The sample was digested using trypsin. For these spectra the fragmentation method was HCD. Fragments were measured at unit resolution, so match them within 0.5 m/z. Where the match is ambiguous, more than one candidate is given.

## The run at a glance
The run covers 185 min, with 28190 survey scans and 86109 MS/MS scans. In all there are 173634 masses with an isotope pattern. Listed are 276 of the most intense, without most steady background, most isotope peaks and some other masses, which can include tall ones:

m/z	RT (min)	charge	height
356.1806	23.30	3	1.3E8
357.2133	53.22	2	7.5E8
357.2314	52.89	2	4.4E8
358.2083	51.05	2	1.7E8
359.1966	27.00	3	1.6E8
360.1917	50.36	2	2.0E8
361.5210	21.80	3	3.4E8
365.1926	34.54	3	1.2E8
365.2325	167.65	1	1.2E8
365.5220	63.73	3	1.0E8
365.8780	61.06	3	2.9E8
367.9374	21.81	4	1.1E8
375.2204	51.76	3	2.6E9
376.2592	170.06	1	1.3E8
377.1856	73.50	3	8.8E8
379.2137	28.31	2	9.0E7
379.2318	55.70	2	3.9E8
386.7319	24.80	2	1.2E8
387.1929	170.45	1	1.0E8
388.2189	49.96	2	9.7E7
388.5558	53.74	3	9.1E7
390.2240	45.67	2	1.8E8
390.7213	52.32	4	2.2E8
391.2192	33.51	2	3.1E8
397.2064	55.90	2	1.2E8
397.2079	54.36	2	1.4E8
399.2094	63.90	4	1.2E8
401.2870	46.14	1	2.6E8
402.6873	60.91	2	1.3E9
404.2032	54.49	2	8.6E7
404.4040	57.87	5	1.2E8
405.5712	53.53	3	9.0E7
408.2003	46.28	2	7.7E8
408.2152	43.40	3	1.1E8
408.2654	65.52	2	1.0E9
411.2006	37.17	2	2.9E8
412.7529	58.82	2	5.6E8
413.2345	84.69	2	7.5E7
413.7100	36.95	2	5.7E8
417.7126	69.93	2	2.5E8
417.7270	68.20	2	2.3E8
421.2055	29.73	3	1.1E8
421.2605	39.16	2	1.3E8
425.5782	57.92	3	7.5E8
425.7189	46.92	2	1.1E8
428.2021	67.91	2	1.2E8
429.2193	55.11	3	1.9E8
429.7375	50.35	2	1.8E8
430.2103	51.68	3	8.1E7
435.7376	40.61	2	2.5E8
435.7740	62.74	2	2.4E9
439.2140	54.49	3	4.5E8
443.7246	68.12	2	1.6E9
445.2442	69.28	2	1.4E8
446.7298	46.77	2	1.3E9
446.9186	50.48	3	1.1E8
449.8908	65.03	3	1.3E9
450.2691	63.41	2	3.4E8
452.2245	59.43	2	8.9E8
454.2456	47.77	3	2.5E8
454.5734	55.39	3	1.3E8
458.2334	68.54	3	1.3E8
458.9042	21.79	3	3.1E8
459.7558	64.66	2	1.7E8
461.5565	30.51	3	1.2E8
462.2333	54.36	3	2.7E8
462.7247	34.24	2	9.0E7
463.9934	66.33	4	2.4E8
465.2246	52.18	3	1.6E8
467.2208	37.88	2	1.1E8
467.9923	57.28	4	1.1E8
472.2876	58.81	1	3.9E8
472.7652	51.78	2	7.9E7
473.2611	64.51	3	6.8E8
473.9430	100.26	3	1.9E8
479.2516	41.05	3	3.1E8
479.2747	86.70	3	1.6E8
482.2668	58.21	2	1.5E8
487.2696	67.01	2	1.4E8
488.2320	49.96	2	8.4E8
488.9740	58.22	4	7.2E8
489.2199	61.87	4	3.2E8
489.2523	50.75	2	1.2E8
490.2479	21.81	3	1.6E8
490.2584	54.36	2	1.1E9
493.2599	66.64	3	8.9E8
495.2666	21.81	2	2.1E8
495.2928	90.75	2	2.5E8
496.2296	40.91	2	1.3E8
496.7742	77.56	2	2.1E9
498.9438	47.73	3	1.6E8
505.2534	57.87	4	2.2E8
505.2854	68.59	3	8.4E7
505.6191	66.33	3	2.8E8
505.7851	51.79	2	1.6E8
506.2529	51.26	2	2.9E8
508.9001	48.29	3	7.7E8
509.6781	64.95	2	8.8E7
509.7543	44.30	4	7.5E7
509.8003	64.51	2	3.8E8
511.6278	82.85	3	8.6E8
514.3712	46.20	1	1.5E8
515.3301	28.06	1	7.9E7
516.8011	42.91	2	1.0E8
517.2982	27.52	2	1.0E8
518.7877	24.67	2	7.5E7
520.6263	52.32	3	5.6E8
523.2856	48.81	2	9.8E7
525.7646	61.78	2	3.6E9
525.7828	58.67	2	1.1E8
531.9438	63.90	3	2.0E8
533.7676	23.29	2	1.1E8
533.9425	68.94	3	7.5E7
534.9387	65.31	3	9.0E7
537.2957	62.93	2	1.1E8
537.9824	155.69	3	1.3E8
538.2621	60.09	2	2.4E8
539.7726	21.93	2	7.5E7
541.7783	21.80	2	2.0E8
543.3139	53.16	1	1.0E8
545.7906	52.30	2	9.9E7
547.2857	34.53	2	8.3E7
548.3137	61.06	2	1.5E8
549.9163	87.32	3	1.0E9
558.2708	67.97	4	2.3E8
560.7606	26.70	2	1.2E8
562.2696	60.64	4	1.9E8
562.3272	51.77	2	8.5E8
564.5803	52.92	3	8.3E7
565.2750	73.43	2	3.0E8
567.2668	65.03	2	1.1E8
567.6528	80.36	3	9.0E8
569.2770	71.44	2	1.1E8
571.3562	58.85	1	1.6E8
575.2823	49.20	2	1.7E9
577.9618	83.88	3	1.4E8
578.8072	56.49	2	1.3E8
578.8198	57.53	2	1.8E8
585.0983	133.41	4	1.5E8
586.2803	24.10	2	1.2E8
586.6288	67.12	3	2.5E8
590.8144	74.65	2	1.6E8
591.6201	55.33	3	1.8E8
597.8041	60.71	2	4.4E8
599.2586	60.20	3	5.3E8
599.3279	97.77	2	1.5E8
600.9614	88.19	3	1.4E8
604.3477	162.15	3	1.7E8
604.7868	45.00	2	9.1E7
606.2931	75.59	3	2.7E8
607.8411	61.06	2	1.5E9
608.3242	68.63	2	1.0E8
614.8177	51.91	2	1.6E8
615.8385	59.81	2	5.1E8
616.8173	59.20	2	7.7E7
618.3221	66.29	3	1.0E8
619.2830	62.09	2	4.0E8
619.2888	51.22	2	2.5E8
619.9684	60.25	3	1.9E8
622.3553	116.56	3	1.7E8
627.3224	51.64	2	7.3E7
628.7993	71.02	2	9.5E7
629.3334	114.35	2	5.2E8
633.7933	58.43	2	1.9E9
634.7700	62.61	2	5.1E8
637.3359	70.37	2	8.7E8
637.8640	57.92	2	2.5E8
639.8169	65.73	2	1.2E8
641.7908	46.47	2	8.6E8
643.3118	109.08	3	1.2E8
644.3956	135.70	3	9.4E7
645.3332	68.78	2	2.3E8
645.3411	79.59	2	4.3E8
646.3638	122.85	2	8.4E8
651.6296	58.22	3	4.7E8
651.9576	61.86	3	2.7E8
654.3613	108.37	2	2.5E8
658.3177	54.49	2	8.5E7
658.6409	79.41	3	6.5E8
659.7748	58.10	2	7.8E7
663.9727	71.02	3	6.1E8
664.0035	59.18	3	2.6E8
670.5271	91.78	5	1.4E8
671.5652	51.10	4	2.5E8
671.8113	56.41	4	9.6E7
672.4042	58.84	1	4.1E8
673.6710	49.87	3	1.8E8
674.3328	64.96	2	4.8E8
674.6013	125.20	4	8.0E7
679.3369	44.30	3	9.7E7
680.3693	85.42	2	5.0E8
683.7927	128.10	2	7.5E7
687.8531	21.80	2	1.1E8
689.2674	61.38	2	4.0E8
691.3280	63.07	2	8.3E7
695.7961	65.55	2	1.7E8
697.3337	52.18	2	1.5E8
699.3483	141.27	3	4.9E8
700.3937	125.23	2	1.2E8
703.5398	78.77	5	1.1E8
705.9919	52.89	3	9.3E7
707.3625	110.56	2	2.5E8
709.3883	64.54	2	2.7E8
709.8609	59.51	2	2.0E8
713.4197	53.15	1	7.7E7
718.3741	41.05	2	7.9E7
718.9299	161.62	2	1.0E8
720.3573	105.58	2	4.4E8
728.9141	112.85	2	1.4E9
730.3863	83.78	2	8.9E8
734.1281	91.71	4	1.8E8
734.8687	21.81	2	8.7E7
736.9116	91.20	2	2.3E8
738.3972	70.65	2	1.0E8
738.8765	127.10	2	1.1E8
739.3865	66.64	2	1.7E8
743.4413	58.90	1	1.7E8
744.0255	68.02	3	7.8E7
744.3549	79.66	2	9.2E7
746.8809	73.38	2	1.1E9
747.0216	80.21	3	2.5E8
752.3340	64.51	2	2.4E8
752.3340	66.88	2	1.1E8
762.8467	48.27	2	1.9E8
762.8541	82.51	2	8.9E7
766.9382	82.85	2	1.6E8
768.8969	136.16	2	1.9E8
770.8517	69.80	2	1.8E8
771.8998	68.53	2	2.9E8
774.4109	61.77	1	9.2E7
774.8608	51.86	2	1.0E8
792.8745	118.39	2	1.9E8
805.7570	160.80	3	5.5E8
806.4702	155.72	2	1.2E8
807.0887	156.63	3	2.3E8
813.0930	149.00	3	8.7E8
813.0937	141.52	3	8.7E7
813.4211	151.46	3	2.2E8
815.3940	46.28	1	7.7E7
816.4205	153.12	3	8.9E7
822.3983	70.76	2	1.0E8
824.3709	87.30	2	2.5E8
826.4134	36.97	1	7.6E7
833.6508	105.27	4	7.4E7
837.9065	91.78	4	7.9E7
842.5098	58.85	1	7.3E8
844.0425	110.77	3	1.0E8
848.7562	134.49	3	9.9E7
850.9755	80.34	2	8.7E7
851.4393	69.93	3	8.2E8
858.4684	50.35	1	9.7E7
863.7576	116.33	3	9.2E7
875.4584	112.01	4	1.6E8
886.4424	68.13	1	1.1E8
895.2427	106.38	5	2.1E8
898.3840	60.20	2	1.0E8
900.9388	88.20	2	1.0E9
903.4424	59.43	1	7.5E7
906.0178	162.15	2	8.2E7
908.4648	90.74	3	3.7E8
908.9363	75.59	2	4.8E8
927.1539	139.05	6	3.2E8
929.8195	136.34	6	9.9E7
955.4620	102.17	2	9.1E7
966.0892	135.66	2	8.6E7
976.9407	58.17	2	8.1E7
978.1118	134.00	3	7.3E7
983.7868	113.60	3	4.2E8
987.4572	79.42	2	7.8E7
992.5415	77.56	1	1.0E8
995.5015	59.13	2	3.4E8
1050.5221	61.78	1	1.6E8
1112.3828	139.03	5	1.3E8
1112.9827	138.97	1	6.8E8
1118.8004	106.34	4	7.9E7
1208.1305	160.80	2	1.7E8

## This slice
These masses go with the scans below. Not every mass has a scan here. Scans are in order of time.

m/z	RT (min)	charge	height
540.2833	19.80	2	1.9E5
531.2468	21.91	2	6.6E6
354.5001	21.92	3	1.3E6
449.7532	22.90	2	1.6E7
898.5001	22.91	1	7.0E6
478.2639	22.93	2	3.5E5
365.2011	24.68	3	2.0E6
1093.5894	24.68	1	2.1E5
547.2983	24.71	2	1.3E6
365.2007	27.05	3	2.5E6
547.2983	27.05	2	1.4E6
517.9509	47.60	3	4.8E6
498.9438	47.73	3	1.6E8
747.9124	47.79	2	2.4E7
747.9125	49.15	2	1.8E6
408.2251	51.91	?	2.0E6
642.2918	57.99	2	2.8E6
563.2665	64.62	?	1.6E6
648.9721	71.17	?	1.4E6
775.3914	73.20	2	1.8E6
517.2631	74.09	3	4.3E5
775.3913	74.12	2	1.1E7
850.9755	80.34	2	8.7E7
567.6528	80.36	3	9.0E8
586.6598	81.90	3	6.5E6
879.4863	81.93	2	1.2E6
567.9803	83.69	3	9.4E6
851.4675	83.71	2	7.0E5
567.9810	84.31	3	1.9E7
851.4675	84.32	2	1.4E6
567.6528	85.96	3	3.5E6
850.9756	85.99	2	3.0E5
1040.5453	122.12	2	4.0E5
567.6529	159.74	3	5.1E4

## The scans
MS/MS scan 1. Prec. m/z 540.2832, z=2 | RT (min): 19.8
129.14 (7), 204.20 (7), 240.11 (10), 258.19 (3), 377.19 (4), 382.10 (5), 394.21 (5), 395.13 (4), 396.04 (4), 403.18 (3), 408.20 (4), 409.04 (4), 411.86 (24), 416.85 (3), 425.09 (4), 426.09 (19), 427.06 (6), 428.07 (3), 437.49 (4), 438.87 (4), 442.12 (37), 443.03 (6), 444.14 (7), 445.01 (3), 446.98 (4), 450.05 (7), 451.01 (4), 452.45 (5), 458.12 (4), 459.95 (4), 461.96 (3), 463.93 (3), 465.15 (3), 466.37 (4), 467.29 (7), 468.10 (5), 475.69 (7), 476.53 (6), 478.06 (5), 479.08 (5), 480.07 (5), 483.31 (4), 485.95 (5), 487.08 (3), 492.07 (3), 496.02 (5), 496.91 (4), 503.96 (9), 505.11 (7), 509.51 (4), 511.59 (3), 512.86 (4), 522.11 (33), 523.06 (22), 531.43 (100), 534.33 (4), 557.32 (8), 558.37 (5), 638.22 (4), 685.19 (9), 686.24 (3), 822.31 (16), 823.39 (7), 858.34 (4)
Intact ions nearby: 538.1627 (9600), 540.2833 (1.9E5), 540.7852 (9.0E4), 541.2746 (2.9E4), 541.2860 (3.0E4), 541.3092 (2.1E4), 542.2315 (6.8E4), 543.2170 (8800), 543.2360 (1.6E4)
Assignment: EKHKDTHGK, probability 99%
Matched peaks:
mz,ion
204.20,y2
240.11,b2-H2O
258.19,b2
377.19,b3-H2O
411.86,y7++
425.09,y4-NH3
442.12,y4
443.03,y4 iso1
531.43,parent-H2O++
557.32,y5
638.22,b5
685.19,y6
686.24,y6 iso1
822.31,y7
823.39,y7 iso1
858.34,b7-H2O

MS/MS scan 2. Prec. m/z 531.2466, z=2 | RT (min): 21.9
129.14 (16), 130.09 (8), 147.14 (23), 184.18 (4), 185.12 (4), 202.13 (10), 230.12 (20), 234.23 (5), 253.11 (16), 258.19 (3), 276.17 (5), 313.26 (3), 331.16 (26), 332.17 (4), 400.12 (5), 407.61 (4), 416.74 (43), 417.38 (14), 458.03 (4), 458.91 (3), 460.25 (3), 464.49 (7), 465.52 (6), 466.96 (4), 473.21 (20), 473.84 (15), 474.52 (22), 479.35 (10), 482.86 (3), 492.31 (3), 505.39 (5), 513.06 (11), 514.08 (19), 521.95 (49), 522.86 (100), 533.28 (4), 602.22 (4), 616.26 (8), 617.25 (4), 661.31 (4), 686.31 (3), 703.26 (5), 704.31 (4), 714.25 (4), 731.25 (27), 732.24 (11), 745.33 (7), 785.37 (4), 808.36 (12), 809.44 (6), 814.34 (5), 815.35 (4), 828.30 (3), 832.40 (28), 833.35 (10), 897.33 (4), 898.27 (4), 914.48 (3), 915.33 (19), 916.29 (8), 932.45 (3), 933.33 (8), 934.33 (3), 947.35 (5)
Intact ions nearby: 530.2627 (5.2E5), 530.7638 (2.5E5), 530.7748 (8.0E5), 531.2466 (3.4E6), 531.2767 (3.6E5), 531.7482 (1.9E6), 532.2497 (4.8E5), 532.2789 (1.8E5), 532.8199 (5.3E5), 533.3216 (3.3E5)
Assignment: NDSEREPSK, probability 99%
Matched peaks:
mz,ion
129.14,y1-H2O
147.14,y1
202.13,a2
230.12,b2
234.23,y2
331.16,y3
416.74,y7++
460.25,y4
474.52,y8++
521.95,parent-H2O++
602.22,b5
616.26,y5
617.25,y5 iso1
703.26,a6
714.25,b6-NH3
731.25,b6
732.24,b6 iso1
745.33,y6
814.34,y7-H2O
828.30,b7
832.40,y7
833.35,y7 iso1
897.33,b8-H2O
898.27,b8-NH3
915.33,b8
916.29,b8 iso1
947.35,y8

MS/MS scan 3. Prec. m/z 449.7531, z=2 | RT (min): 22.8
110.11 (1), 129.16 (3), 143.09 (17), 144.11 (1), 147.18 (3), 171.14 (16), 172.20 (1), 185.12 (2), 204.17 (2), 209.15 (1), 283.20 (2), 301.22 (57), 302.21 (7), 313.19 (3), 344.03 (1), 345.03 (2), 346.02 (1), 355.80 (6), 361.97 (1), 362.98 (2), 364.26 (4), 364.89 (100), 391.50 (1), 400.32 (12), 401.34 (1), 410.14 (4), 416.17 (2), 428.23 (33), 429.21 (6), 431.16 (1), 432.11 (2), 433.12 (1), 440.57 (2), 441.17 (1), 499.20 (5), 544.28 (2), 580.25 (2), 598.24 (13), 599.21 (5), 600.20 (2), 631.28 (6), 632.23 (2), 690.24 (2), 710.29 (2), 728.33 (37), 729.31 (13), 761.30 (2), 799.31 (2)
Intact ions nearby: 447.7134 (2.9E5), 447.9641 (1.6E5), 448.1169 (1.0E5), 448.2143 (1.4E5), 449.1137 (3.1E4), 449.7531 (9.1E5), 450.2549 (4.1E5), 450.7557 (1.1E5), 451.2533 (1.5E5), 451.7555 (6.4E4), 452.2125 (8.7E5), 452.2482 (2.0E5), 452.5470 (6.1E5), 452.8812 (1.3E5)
Assignment: VAPSKDPGK, probability 99%
Matched peaks:
mz,ion
129.16,y1-H2O
143.09,a2
147.18,y1
171.14,b2
204.17,y2
301.22,y3
355.80,y7-H2O++
364.89,y7++
400.32,y8++
544.28,y5
598.24,b6
599.21,b6 iso1
631.28,y6
632.23,y6 iso1
728.33,y7
729.31,y7 iso1
799.31,y8

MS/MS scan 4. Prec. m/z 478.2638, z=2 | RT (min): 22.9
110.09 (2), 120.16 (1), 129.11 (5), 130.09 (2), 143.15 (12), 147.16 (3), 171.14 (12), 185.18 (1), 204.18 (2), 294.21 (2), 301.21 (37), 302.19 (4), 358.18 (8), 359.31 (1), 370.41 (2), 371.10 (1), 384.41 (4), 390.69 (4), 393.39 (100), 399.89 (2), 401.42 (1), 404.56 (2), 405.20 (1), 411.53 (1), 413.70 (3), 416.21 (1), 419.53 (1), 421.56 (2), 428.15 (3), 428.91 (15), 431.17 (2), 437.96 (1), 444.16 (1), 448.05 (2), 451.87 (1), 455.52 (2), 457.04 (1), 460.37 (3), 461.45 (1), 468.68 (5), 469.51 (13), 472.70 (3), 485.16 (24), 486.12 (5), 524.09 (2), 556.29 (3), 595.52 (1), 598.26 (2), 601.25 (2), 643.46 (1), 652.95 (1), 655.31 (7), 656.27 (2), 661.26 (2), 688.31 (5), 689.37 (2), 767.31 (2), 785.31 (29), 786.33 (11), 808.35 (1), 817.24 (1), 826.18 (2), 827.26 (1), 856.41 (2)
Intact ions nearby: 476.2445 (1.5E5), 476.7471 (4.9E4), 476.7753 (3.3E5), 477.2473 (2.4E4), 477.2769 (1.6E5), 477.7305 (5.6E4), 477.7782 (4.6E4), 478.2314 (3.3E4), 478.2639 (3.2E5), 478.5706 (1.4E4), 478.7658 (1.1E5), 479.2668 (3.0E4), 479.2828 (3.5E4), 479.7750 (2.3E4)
Compared with scan 3, the neutral mass is about 57.02 Da heavier. Shared peaks include that scan's b2, y1 and y3. Shifted by that mass, divided by the ion's charge: that scan's b6 to 655.31, y5 to 601.25, y6 to 688.31, y7 to 785.31, y7++ to 393.39.
Assignment: VAPSK[Carbamidomethyl]DPGK, probability 75%
Matched peaks:
mz,ion
129.11,y1-H2O
143.15,a2
147.16,y1
171.14,b2
301.21,y3
393.39,y7++
428.91,y8++
469.51,parent-H2O++
601.25,y5
655.31,b6
656.27,b6 iso1
688.31,y6
689.37,y6 iso1
785.31,y7
786.33,y7 iso1

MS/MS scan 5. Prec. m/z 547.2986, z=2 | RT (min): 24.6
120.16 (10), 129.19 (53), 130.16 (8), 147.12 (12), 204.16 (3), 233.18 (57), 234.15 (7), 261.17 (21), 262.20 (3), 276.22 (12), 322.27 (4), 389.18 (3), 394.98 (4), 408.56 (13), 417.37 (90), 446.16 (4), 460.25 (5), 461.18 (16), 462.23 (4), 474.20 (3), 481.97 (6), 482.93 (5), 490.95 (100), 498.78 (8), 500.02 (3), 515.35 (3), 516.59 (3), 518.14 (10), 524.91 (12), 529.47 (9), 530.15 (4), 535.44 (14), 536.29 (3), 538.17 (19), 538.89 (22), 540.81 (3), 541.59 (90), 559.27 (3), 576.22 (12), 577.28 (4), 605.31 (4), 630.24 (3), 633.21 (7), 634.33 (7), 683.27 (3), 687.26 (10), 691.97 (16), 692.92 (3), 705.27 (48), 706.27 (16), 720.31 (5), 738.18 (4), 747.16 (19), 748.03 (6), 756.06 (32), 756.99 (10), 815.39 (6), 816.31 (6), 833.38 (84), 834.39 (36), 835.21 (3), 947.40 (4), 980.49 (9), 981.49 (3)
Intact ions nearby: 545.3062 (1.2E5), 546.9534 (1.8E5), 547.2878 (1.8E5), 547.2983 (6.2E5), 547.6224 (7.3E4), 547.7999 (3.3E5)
Assignment: IFKEDK[Carbamidomethyl]EK, probability 90%
Matched peaks:
mz,ion
120.16,F immonium
129.19,y1-H2O
147.12,y1
233.18,a2
261.17,b2
276.22,y2
389.18,b3
417.37,y6++
461.18,y3
462.23,y3 iso1
490.95,y7++
518.14,b4
538.17,parent-H2O++
559.27,y4-NH3
576.22,y4
577.28,y4 iso1
605.31,a5
633.21,b5
687.26,y5-H2O
705.27,y5
706.27,y5 iso1
815.39,y6-H2O
833.38,y6
834.39,y6 iso1
947.40,b7
980.49,y7
981.49,y7 iso1

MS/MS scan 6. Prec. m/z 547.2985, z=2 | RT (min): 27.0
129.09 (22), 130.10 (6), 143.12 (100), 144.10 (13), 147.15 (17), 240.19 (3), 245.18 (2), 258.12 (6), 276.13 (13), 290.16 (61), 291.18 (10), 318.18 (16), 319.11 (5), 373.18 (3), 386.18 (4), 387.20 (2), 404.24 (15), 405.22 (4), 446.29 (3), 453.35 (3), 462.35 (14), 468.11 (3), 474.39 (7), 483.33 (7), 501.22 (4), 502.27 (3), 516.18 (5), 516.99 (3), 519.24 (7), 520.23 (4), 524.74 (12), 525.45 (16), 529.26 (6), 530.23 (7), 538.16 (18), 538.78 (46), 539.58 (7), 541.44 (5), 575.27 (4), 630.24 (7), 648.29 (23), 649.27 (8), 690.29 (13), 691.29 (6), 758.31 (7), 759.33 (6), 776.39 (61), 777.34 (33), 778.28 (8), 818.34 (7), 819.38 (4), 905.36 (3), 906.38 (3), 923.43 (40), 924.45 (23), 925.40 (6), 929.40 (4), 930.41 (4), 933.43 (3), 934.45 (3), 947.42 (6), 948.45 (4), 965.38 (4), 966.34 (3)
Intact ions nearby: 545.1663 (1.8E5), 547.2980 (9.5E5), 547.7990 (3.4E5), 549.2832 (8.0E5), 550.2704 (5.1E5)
Same precursor as scan 5, but 2 min later. A modification may sit on another residue here, which would move the fragments between the two sites. Shared peaks include scan 5's b7, y1 and y2.
Assignment: [Carbamidomethyl]-IFKEDKEK, probability 85%
Matched peaks:
mz,ion
129.09,y1-H2O
143.12,a1
147.15,y1
258.12,y2-H2O
276.13,y2
290.16,a2
318.18,b2
386.18,y3-H2O
404.24,y3
405.22,y3 iso1
446.29,b3
462.35,y7++
501.22,y4-H2O
519.24,y4
538.16,parent-H2O++
575.27,b4
630.24,y5-H2O
648.29,y5
649.27,y5 iso1
690.29,b5
691.29,b5 iso1
758.31,y6-H2O
776.39,y6
777.34,y6 iso1
818.34,b6
819.38,b6 iso1
905.36,y7-H2O
906.38,y7-NH3
923.43,y7
924.45,y7 iso1
929.40,b7-H2O
947.42,b7

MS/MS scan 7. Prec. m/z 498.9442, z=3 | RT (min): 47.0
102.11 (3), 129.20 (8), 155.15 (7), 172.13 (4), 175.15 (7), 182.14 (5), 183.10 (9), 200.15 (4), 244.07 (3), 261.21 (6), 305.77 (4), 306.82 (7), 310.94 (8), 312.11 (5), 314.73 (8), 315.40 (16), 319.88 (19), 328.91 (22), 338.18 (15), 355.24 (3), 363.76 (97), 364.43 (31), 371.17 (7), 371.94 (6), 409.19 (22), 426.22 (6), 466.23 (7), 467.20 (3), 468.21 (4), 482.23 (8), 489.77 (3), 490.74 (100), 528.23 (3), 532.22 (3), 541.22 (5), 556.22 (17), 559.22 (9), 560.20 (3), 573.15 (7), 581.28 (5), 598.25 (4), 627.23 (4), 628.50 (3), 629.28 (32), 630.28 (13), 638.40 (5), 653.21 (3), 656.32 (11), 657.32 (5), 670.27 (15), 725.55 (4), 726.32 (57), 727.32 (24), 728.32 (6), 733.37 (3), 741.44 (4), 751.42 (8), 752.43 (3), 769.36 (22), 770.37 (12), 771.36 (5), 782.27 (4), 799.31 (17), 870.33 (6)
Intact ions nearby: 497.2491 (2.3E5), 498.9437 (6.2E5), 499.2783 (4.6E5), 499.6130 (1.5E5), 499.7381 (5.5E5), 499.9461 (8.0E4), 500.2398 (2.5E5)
Assignment: LKESTPIPPAAENK, probability 99%
Matched peaks:
mz,ion
244.07,y2-NH3
261.21,y2
315.40,y6++
328.91,b6++
363.76,y7++
371.17,b3
482.23,b9++
532.22,y5
541.22,b5-H2O
559.22,b5
560.20,b5 iso1
627.23,y12++
629.28,y6
630.28,y6 iso1
656.32,b6
657.32,b6 iso1
726.32,y7
727.32,y7 iso1
751.42,b7-H2O
752.43,b7-H2O iso1
769.36,b7
770.37,b7 iso1

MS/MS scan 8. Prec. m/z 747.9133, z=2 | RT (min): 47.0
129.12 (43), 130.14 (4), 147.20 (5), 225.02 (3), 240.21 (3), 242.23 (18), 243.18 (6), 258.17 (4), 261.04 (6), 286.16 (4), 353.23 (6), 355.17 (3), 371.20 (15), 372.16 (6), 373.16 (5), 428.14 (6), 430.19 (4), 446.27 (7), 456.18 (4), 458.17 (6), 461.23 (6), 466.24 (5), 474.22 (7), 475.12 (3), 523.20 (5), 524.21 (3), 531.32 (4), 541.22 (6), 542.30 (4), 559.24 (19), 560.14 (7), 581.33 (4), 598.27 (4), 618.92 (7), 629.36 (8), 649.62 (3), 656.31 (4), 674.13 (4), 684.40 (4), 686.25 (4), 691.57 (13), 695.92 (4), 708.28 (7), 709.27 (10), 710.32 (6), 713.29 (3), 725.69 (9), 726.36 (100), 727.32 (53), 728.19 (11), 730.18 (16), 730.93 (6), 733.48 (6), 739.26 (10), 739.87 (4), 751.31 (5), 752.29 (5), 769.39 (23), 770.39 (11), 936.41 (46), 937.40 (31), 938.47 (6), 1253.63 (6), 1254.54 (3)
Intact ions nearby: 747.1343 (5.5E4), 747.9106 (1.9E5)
Same neutral mass as scan 7, in a different charge state and at about the same time. The peaks in common include that scan's b3, b5, b6, b7, y2, y6 and y7.
Assignment: LKESTPIPPAAENK, probability 99%
Matched peaks:
mz,ion
129.12,y1-H2O
147.20,y1
242.23,b2
261.04,y2
353.23,b3-H2O
371.20,b3
430.19,a4
458.17,b4
461.23,y4
531.32,a5
541.22,b5-H2O
559.24,b5
560.14,b5 iso1
629.36,y6
656.31,b6
691.57,y13++
708.28,y7-H2O
709.27,y7-NH3
710.32,y7-NH3 iso1
726.36,y7
727.32,y7 iso1
751.31,b7-H2O
769.39,b7
770.39,b7 iso1
936.41,y9
937.40,y9 iso1
1253.63,y12
1254.54,y12 iso1

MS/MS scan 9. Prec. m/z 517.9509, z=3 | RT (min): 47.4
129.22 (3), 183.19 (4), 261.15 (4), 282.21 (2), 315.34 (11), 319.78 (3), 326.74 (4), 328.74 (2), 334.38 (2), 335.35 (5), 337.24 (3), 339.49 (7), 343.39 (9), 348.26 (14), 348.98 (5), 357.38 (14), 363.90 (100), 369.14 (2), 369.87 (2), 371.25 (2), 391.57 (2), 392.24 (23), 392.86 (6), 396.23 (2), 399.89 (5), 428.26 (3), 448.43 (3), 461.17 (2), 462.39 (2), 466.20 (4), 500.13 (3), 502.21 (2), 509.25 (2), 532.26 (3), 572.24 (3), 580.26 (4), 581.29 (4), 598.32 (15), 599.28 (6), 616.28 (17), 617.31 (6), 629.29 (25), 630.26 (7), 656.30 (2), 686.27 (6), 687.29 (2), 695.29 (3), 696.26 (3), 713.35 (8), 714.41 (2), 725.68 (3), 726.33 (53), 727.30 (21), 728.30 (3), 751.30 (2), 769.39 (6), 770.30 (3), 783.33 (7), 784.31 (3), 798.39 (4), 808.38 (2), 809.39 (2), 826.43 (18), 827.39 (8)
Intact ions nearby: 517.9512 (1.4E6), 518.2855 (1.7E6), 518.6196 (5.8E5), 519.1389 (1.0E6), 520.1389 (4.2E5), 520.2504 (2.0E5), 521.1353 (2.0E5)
Assignment: LK[Carbamidomethyl]ESTPIPPAAENK, probability 45%; alternatively [Carbamidomethyl]-LKESTPIPPAAENK, probability 25%
Matched peaks for the leading candidate:
mz,ion
261.15,y2
315.34,y6++
348.26,b6-H2O++
357.38,b6++
363.90,y7++
428.26,b3
461.17,y4
532.26,y5
598.32,b5-H2O
616.28,b5
617.31,b5 iso1
629.29,y6
630.26,y6 iso1
713.35,b6
714.41,b6 iso1
726.33,y7
727.30,y7 iso1
808.38,b7-H2O
826.43,b7
827.39,b7 iso1

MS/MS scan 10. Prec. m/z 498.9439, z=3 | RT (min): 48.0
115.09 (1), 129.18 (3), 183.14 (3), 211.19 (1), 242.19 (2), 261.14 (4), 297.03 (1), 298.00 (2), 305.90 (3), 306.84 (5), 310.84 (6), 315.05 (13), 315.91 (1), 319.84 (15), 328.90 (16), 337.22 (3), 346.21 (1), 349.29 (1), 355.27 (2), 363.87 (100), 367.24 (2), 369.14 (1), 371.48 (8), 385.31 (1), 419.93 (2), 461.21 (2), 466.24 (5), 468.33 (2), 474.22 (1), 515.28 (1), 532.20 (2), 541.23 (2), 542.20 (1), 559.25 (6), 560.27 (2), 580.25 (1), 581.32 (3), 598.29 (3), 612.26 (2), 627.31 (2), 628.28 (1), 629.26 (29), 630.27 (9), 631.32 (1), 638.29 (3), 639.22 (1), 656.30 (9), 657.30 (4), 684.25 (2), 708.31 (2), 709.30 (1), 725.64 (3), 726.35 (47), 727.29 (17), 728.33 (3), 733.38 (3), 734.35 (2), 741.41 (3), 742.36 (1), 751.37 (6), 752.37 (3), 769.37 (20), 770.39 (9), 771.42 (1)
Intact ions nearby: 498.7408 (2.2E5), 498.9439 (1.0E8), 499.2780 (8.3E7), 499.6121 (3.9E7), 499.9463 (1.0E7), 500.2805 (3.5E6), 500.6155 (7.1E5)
The same precursor as scan 7. Recurring here: that scan's b7, y2, y5, y6, y6++, y7, y7++ and y12++.
Assignment: LKESTPIPPAAENK, probability 99%
Matched peaks:
mz,ion
261.14,y2
315.05,y6++
319.84,b6-H2O++
328.90,b6++
363.87,y7++
532.20,y5
541.23,b5-H2O
559.25,b5
560.27,b5 iso1
612.26,y6-NH3
627.31,y12++
629.26,y6
630.27,y6 iso1
638.29,b6-H2O
639.22,b6-H2O iso1
656.30,b6
657.30,b6 iso1
726.35,y7
727.29,y7 iso1
751.37,b7-H2O
769.37,b7
770.39,b7 iso1

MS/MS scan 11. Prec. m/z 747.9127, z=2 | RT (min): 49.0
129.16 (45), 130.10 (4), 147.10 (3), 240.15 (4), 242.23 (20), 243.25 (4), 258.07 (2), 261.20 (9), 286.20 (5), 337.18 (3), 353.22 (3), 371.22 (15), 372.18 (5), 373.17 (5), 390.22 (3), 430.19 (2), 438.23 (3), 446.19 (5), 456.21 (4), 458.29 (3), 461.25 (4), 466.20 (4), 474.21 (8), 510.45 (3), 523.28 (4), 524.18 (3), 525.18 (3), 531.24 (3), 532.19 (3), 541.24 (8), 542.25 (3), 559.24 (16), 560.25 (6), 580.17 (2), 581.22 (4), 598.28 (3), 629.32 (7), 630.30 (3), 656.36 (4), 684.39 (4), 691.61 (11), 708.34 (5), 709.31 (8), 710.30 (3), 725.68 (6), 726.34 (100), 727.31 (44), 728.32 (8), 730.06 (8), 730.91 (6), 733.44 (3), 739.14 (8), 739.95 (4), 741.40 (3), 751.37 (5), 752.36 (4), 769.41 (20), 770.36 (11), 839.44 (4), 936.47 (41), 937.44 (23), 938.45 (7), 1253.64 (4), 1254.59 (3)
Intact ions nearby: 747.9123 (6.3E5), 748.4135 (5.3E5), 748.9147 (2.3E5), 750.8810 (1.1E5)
The same neutral mass as scan 7, in a different charge state, but 2 min later. Recurring here: that scan's b3, b5, b6, b7, y2, y6 and y7.
Assignment: LKESTPIPPAAENK, probability 99%
Matched peaks:
mz,ion
129.16,y1-H2O
147.10,y1
242.23,b2
261.20,y2
353.22,b3-H2O
371.22,b3
390.22,y3
430.19,a4
458.29,b4
461.25,y4
531.24,a5
541.24,b5-H2O
559.24,b5
560.25,b5 iso1
629.32,y6
630.30,y6 iso1
656.36,b6
691.61,y13++
708.34,y7-H2O
709.31,y7-NH3
710.30,y7-NH3 iso1
726.34,y7
727.31,y7 iso1
739.14,parent-H2O++
741.40,a7
751.37,b7-H2O
769.41,b7
770.36,b7 iso1
839.44,y8
936.47,y9
937.44,y9 iso1
1253.64,y12
1254.59,y12 iso1

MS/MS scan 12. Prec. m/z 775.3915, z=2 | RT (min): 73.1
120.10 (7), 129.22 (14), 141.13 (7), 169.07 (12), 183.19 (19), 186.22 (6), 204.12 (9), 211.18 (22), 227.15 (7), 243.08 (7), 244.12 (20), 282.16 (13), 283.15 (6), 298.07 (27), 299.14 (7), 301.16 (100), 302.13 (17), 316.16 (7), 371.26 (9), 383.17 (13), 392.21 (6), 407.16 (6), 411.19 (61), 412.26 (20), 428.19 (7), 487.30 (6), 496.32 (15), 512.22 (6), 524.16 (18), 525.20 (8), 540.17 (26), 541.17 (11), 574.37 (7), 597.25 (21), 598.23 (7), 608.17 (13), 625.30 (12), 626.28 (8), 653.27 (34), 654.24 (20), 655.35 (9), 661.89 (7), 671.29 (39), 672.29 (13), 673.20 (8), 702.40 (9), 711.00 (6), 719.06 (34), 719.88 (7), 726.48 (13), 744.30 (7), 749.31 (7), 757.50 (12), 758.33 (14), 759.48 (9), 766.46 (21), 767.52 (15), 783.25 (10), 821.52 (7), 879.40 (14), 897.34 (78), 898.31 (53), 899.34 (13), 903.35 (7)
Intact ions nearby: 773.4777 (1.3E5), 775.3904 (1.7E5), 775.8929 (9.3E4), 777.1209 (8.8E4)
Assignment: LPAELEPEPSGEPK[Carbamidomethyl], probability 75%
Matched peaks:
mz,ion
183.19,a2
204.12,y1
211.18,b2
282.16,b3
301.16,y2
383.17,a4
411.19,b4
412.26,b4 iso1
487.30,y4
496.32,a5
524.16,b5
525.20,b5 iso1
574.37,y5
625.30,a6
653.27,b6
671.29,y6
672.29,y6 iso1
719.06,y13++
766.46,parent-H2O++
879.40,b8
897.34,y8
898.31,y8 iso1

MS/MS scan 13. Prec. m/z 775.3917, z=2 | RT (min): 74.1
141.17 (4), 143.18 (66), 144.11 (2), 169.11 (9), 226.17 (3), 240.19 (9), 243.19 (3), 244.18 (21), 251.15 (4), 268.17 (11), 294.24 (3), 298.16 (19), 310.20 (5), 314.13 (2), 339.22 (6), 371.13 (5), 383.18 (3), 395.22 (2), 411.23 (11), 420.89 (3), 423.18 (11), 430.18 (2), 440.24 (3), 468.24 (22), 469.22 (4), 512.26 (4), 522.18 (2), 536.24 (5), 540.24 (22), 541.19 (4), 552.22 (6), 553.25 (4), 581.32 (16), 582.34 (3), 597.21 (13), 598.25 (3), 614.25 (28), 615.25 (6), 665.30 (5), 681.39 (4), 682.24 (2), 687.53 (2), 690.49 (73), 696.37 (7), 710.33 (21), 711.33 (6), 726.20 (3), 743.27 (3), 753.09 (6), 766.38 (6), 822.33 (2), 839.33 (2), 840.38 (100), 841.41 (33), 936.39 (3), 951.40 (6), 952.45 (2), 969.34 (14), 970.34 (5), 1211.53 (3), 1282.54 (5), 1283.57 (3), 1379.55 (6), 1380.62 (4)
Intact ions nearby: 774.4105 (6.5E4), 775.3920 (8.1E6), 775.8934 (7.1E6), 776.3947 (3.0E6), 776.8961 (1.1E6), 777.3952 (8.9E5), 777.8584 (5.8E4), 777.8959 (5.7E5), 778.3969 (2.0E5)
Assignment: [Carbamidomethyl]-LPAELEPEPSGEPK, probability 90%
Matched peaks:
mz,ion
143.18,a1
226.17,y2-H2O
240.19,a2
244.18,y2
251.15,b2-NH3
268.17,b2
339.22,b3
430.18,y4
440.24,a4
468.24,b4
469.22,b4 iso1
581.32,b5
582.34,b5 iso1
597.21,y6-NH3 or y11-H2O++
614.25,y6
615.25,y6 iso1
690.49,y13++
710.33,b6
711.33,b6 iso1
743.27,y7
766.38,parent-H2O++
822.33,y8-H2O
840.38,y8
841.41,y8 iso1
936.39,b8
951.40,y9-H2O
969.34,y9
970.34,y9 iso1
1211.53,y11
1282.54,y12
1283.57,y12 iso1
1379.55,y13
1380.62,y13 iso1

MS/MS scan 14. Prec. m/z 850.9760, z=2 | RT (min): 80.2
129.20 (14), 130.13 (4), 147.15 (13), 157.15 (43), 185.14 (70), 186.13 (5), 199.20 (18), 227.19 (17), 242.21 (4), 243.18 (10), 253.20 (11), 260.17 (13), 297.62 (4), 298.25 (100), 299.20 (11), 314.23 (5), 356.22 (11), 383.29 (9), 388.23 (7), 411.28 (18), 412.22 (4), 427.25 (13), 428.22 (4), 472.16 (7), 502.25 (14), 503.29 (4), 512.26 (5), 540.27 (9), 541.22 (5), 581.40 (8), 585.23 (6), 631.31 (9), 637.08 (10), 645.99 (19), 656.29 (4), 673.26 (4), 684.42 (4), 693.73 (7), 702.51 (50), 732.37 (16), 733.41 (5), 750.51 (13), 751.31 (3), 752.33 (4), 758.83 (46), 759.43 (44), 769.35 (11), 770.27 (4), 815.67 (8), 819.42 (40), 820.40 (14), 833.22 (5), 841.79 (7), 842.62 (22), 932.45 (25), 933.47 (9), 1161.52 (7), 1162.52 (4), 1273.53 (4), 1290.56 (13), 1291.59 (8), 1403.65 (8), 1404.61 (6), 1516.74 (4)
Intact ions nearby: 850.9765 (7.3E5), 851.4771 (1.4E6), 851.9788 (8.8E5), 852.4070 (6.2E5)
Assignment: AILLENDLSTENKLK, probability 99%
Matched peaks:
mz,ion
129.20,y1-H2O
147.15,y1
157.15,a2
185.14,b2
242.21,y2-H2O
243.18,y2-NH3
260.17,y2
298.25,b3
383.29,a4
388.23,y3
411.28,b4
412.22,b4 iso1
502.25,y4
503.29,y4 iso1
512.26,a5
540.27,b5
581.40,y10++
631.31,y5
645.99,y11++
702.51,y12++
732.37,y6
733.41,y6 iso1
752.33,b7-NH3
758.83,y13++
769.35,b7
770.27,b7 iso1
815.67,y14++
819.42,y7
820.40,y7 iso1
932.45,y8
933.47,y8 iso1
1161.52,y10
1162.52,y10 iso1
1273.53,y11-NH3
1290.56,y11
1291.59,y11 iso1
1403.65,y12
1404.61,y12 iso1
1516.74,y13

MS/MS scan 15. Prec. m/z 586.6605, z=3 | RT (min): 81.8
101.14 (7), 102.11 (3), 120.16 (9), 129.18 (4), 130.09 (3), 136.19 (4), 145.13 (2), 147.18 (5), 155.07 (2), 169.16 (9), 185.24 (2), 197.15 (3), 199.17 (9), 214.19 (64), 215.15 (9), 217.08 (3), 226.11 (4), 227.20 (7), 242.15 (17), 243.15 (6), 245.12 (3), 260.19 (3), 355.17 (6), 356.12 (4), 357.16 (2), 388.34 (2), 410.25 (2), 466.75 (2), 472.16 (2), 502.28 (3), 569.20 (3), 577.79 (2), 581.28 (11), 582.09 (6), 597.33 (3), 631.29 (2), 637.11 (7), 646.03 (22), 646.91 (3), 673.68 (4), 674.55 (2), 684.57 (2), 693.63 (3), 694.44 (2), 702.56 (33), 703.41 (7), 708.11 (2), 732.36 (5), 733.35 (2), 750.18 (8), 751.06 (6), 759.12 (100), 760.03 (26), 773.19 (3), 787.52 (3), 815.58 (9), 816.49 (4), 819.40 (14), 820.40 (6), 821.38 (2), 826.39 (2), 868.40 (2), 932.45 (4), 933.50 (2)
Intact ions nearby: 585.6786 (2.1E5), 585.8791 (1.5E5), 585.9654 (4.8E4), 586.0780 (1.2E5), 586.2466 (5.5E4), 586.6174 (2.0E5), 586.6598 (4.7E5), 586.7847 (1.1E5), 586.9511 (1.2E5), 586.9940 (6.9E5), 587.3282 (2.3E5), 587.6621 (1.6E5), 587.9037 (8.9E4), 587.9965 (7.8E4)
Against scan 14, the neutral mass is about 57.02 Da heavier. Recurring here: scan 14's y6, y7, y8, y10++, y11++, y12++, y13++ and y14++. Moved by the same mass: that scan's b2 to 242.15, b3 to 355.17, b5 to 597.33, b7 to 826.39.
Assignment: [Carbamidomethyl]-AILLENDLSTENKLK, probability 80%
Matched peaks:
mz,ion
147.18,y1
214.19,a2
242.15,b2
260.19,y2
355.17,b3
388.34,y3
410.25,y7++
466.75,y8++
502.28,y4
581.28,y10++
597.33,b5
631.29,y5
646.03,y11++
702.56,y12++
732.36,y6
733.35,y6 iso1
750.18,b13++ or y13-H2O++
759.12,y13++
815.58,y14++
819.40,y7
820.40,y7 iso1
826.39,b7
932.45,y8
933.50,y8 iso1

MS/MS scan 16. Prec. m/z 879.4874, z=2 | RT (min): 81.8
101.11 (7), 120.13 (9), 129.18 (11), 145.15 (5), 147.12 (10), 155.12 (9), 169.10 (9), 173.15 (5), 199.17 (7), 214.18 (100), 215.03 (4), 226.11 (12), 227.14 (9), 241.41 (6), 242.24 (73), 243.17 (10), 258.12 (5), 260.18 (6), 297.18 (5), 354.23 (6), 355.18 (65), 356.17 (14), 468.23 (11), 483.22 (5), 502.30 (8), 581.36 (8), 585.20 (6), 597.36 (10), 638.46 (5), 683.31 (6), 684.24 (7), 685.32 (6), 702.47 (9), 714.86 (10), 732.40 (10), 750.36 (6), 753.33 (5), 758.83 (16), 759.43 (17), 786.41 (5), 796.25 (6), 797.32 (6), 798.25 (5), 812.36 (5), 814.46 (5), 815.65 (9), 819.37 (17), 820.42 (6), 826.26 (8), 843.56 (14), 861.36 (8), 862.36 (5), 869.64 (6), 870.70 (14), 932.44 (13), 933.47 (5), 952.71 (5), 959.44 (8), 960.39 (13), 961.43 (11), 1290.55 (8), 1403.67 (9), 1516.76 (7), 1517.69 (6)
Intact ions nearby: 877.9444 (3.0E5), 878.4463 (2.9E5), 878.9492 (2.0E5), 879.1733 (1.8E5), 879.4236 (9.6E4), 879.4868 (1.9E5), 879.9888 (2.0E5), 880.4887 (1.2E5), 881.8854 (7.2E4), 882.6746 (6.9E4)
Compared with scan 14, the neutral mass is about 57.02 Da heavier. Shared peaks include scan 14's y8, y10++, y11, y12, y12++, y13, y13++ and y14++. Shifted by that mass: scan 14's b3 to 355.18, b4 to 468.23, b5 to 597.36, b7 to 826.26.
Assignment: [Carbamidomethyl]-AILLENDLSTENKLK, probability 85%
Matched peaks:
mz,ion
101.11,a1
129.18,b1
147.12,y1
214.18,a2
242.24,b2 or y2-H2O
260.18,y2
355.18,b3
356.17,b3 iso1
468.23,b4
502.30,y4
581.36,y10++
597.36,b5
683.31,a6
702.47,y12++
732.40,y6
758.83,y13++
815.65,y14++
819.37,y7
820.42,y7 iso1
826.26,b7
870.70,parent-H2O++
932.44,y8
933.47,y8 iso1
1290.55,y11
1403.67,y12
1516.76,y13
1517.69,y13 iso1

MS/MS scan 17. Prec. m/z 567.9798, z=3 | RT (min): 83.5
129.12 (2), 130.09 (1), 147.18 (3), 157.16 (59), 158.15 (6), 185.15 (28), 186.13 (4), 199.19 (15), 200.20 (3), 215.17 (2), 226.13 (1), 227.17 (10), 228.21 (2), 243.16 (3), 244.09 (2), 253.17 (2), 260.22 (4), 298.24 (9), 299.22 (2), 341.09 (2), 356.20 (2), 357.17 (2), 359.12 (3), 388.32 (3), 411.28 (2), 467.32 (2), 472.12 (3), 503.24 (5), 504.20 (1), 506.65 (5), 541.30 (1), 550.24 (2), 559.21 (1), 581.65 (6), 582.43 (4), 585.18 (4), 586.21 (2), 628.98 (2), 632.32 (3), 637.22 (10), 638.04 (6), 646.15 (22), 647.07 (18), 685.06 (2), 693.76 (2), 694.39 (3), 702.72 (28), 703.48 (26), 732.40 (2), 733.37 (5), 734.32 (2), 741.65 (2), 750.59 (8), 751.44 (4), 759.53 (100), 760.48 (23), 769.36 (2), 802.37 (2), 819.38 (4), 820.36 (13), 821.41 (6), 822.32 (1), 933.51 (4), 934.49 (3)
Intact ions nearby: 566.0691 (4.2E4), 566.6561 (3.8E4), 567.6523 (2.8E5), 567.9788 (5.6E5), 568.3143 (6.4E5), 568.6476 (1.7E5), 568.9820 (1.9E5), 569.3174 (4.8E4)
Against scan 14, this peptide measures about 0.98 Da heavier. The peaks in common include that scan's b2, b3, b7, y1, y2, y3, y11++ and y12++.
Assignment: AILLENDLSTEN[Deamidated]KLK, probability 99%
Matched peaks:
mz,ion
129.12,y1-H2O
147.18,y1
157.16,a2
185.15,b2
243.16,y2-NH3
260.22,y2
298.24,b3
388.32,y3
503.24,y4
504.20,y4 iso1
632.32,y5
637.22,y11-H2O++ or b6-NH3
646.15,y11++
702.72,y12++
733.37,y6
734.32,y6 iso1
759.53,y13++
769.36,b7
820.36,y7
821.41,y7 iso1
933.51,y8
934.49,y8 iso1

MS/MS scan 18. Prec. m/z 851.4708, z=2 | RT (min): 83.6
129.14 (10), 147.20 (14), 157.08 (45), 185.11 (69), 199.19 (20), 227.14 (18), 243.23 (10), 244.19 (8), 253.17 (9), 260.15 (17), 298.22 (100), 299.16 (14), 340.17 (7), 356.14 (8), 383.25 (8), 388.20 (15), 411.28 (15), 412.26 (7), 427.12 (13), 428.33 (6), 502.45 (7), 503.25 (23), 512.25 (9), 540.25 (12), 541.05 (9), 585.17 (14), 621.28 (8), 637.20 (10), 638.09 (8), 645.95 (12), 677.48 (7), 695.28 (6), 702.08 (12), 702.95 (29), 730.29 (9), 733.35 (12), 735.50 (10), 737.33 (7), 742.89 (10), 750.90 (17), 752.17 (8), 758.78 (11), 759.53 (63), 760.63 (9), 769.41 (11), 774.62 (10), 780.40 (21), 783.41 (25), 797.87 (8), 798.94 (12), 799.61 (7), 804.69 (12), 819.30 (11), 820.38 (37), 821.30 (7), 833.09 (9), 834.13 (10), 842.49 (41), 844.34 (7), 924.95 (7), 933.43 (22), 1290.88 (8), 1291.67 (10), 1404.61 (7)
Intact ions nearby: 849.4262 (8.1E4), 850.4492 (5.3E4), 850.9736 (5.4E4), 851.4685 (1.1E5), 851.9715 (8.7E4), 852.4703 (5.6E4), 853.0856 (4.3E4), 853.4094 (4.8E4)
The same neutral mass as scan 17, in a different charge state and at about the same time. The peaks in common include scan 17's y2, y3, y4, y6, y7, y8, y12++ and y13++.
Assignment: AILLENDLSTEN[Deamidated]KLK, probability 98%
Matched peaks:
mz,ion
129.14,y1-H2O
147.20,y1
157.08,a2
185.11,b2
260.15,y2
298.22,b3
383.25,a4
388.20,y3
411.28,b4
503.25,y4
512.25,a5
540.25,b5
637.20,b6-NH3 or y11-H2O++
702.95,y12++
733.35,y6
759.53,y13++
769.41,b7
820.38,y7
821.30,y7 iso1
842.49,parent-H2O++
933.43,y8
1291.67,y11
1404.61,y12

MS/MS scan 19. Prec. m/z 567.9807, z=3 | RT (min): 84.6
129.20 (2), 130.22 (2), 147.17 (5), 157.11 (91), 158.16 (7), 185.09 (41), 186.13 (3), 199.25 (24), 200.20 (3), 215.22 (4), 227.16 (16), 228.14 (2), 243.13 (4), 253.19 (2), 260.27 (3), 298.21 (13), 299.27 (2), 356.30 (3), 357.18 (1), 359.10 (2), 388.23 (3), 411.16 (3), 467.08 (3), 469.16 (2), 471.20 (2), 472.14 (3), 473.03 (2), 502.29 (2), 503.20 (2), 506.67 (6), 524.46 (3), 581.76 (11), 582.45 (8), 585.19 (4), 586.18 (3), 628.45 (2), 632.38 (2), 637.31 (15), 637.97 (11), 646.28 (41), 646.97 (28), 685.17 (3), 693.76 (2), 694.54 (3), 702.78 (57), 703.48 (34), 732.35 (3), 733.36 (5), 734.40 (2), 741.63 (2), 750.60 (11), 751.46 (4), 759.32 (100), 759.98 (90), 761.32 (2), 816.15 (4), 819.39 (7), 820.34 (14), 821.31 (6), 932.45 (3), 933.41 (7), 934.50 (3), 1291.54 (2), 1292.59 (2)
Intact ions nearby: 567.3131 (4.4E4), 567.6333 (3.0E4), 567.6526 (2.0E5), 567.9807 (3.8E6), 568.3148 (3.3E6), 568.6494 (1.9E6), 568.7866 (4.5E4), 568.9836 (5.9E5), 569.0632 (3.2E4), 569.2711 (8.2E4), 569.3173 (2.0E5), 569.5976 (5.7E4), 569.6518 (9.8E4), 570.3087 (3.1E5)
The same precursor as scan 17. Shared peaks include scan 17's y3, y4, y6, y7, y8, y11++, y12++ and y13++.
Assignment: AILLENDLSTEN[Deamidated]KLK, probability 90%
Matched peaks:
mz,ion
147.17,y1
157.11,a2
185.09,b2
243.13,y2-NH3
260.27,y2
298.21,b3
388.23,y3
411.16,b4
467.08,y8++
503.20,y4
506.67,y13+++
581.76,y10++
637.31,b6-NH3 or y11-H2O++
646.28,y11++
702.78,y12++
733.36,y6
734.40,y6 iso1
750.60,y13-H2O++
759.32,y13++
816.15,y14++
820.34,y7
821.31,y7 iso1
933.41,y8
934.50,y8 iso1
1291.54,y11
1292.59,y11 iso1

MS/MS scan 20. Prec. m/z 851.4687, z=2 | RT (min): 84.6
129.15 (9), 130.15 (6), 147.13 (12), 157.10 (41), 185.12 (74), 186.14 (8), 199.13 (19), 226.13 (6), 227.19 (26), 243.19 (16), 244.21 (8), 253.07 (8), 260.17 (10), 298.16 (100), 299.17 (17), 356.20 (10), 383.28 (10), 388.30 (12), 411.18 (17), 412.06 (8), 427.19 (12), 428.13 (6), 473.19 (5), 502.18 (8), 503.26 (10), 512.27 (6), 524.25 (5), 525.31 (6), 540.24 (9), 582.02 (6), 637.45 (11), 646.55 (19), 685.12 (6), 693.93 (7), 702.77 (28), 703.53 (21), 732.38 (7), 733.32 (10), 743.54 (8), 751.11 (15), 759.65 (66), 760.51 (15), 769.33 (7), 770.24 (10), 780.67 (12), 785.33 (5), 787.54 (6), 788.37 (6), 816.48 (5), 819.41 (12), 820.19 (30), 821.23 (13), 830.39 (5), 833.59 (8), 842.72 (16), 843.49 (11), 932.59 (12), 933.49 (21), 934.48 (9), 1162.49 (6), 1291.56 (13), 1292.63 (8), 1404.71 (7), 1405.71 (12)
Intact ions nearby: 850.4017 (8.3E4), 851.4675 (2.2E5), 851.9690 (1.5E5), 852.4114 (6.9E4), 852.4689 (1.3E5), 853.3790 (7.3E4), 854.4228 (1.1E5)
The same neutral mass as scan 19, in a different charge state and at about the same time. Shared peaks include scan 19's y6, y7, y8, y10++, y11, y11++, y12++ and y13++.
Assignment: AILLENDLSTEN[Deamidated]KLK, probability 55%; alternatively AILLEN[Deamidated]DLSTENKLK, probability 40%
Matched peaks for the leading candidate:
mz,ion
129.15,y1-H2O
147.13,y1
157.10,a2
185.12,b2
260.17,y2
298.16,b3
383.28,a4
388.30,y3
411.18,b4
503.26,y4
512.27,a5
540.24,b5
582.02,y10++
637.45,b6-NH3 or y11-H2O++
646.55,y11++
693.93,y12-H2O++
702.77,y12++
733.32,y6
759.65,y13++
769.33,b7
820.19,y7
821.23,y7 iso1
842.72,parent-H2O++
933.49,y8
934.48,y8 iso1
1162.49,y10
1291.56,y11
1292.63,y11 iso1
1404.71,y12

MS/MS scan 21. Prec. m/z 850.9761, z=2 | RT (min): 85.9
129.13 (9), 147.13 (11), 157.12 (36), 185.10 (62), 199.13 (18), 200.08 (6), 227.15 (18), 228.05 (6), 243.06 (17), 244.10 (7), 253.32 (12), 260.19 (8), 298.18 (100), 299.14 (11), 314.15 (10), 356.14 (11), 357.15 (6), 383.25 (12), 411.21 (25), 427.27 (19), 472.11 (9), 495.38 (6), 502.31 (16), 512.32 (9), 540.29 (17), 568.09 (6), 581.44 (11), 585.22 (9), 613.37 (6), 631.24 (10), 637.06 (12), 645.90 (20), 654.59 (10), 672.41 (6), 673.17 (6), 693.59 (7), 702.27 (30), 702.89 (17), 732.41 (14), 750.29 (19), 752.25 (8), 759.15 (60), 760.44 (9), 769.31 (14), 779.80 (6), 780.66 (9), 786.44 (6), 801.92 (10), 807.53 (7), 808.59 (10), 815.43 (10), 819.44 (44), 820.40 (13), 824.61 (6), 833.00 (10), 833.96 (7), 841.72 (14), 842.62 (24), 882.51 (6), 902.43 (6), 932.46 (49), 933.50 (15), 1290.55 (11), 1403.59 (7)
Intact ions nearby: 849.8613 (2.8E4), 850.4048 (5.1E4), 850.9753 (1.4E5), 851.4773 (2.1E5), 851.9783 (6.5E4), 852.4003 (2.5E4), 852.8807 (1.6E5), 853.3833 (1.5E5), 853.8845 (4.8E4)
The same precursor as scan 14, but 6 min later. Recurring here: scan 14's y8, y10++, y11, y11++, y12, y12++, y13++ and y14++.
Assignment: AILLENDLSTENKLK, probability 99%
Matched peaks:
mz,ion
129.13,y1-H2O
147.13,y1
157.12,a2
185.10,b2
260.19,y2
298.18,b3
383.25,a4
411.21,b4
502.31,y4
512.32,a5
540.29,b5
581.44,y10++
613.37,y5-H2O
631.24,y5
645.90,y11++
693.59,y12-H2O++
702.27,y12++
732.41,y6
752.25,b7-NH3
759.15,y13++
769.31,b7
815.43,y14++
819.44,y7
820.40,y7 iso1
882.51,b8
932.46,y8
933.50,y8 iso1
1290.55,y11
1403.59,y12

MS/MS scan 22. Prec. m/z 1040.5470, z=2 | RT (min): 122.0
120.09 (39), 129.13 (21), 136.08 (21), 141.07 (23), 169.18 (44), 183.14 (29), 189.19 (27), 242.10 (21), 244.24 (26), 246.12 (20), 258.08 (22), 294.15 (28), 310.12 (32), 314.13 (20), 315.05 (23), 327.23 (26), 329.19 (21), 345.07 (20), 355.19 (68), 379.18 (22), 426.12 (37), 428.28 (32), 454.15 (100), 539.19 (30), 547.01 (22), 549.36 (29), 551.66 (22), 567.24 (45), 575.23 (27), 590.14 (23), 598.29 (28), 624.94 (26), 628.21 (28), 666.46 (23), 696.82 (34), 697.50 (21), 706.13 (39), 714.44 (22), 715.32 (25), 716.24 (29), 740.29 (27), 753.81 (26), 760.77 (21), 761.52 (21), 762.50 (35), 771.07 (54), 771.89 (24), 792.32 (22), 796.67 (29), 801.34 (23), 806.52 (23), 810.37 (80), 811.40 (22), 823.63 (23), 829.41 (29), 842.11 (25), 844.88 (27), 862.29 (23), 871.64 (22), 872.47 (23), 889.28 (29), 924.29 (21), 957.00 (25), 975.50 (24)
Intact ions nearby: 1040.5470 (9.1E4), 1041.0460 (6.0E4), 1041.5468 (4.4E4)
Assignment: GSPLVLKDPSLFSSLSASSTS, probability 65%
Matched peaks:
mz,ion
120.09,F immonium
242.10,b3
294.15,y3
327.23,a4
355.19,b4
426.12,a5
454.15,b5
539.19,y6
549.36,b6-H2O
567.24,b6
792.32,b8-H2O
810.37,b8
811.40,b8 iso1

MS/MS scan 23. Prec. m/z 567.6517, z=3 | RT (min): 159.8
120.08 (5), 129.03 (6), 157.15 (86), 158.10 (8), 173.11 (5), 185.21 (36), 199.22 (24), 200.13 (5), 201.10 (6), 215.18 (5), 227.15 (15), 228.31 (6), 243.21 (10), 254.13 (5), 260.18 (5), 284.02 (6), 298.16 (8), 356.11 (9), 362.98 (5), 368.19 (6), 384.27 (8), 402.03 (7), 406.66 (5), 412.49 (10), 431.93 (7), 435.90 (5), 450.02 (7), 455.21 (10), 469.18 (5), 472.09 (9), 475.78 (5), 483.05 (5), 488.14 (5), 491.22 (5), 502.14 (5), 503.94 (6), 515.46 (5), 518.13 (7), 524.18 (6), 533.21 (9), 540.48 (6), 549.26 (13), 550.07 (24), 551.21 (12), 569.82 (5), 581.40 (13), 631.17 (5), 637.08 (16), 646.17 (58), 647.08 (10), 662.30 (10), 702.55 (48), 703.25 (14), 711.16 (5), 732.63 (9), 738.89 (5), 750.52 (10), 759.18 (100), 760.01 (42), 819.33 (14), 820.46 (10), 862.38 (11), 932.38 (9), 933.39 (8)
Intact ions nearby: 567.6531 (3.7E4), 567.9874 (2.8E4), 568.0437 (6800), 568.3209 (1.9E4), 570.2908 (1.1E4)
The same neutral mass as scan 14, in a different charge state, but 80 min later. Recurring here: that scan's b5, y2, y6, y7, y10++, y11++, y12++ and y13++.
Assignment: AILLENDLSTENKLK, probability 99%
Matched peaks:
mz,ion
157.15,a2
185.21,b2
243.21,y2-NH3
260.18,y2
298.16,b3
540.48,b5
581.40,y10++
637.08,y11-H2O++
646.17,y11++
702.55,y12++
732.63,y6
759.18,y13++
819.33,y7

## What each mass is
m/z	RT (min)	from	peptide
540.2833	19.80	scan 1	EKHKDTHGK
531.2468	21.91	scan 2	NDSEREPSK
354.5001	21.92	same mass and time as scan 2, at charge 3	NDSEREPSK
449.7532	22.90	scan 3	VAPSKDPGK
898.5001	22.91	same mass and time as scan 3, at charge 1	VAPSKDPGK
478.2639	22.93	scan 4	VAPSK[Carbamidomethyl]DPGK (uncertain)
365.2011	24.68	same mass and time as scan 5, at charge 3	IFKEDK[Carbamidomethyl]EK
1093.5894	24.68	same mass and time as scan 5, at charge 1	IFKEDK[Carbamidomethyl]EK
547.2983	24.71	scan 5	IFKEDK[Carbamidomethyl]EK
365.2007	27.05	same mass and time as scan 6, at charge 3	[Carbamidomethyl]-IFKEDKEK
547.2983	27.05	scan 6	[Carbamidomethyl]-IFKEDKEK
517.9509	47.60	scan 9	LK[Carbamidomethyl]ESTPIPPAAENK (only a guess)
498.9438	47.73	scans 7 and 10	LKESTPIPPAAENK
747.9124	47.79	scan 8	LKESTPIPPAAENK
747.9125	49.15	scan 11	LKESTPIPPAAENK
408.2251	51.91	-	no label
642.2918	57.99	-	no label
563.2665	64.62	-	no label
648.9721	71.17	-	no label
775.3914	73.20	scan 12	LPAELEPEPSGEPK[Carbamidomethyl] (uncertain)
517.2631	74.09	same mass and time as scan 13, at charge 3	[Carbamidomethyl]-LPAELEPEPSGEPK
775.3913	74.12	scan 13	[Carbamidomethyl]-LPAELEPEPSGEPK
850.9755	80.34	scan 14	AILLENDLSTENKLK
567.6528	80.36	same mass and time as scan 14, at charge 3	AILLENDLSTENKLK
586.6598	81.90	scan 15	[Carbamidomethyl]-AILLENDLSTENKLK (uncertain)
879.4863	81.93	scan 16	[Carbamidomethyl]-AILLENDLSTENKLK
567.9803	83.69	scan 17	AILLENDLSTEN[Deamidated]KLK
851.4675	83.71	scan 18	AILLENDLSTEN[Deamidated]KLK
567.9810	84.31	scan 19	AILLENDLSTEN[Deamidated]KLK
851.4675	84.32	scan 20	AILLENDLSTEN[Deamidated]KLK (site uncertain)
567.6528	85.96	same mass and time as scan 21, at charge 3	AILLENDLSTENKLK
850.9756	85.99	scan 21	AILLENDLSTENKLK
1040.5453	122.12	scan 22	GSPLVLKDPSLFSSLSASSTS (uncertain)
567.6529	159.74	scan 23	AILLENDLSTENKLK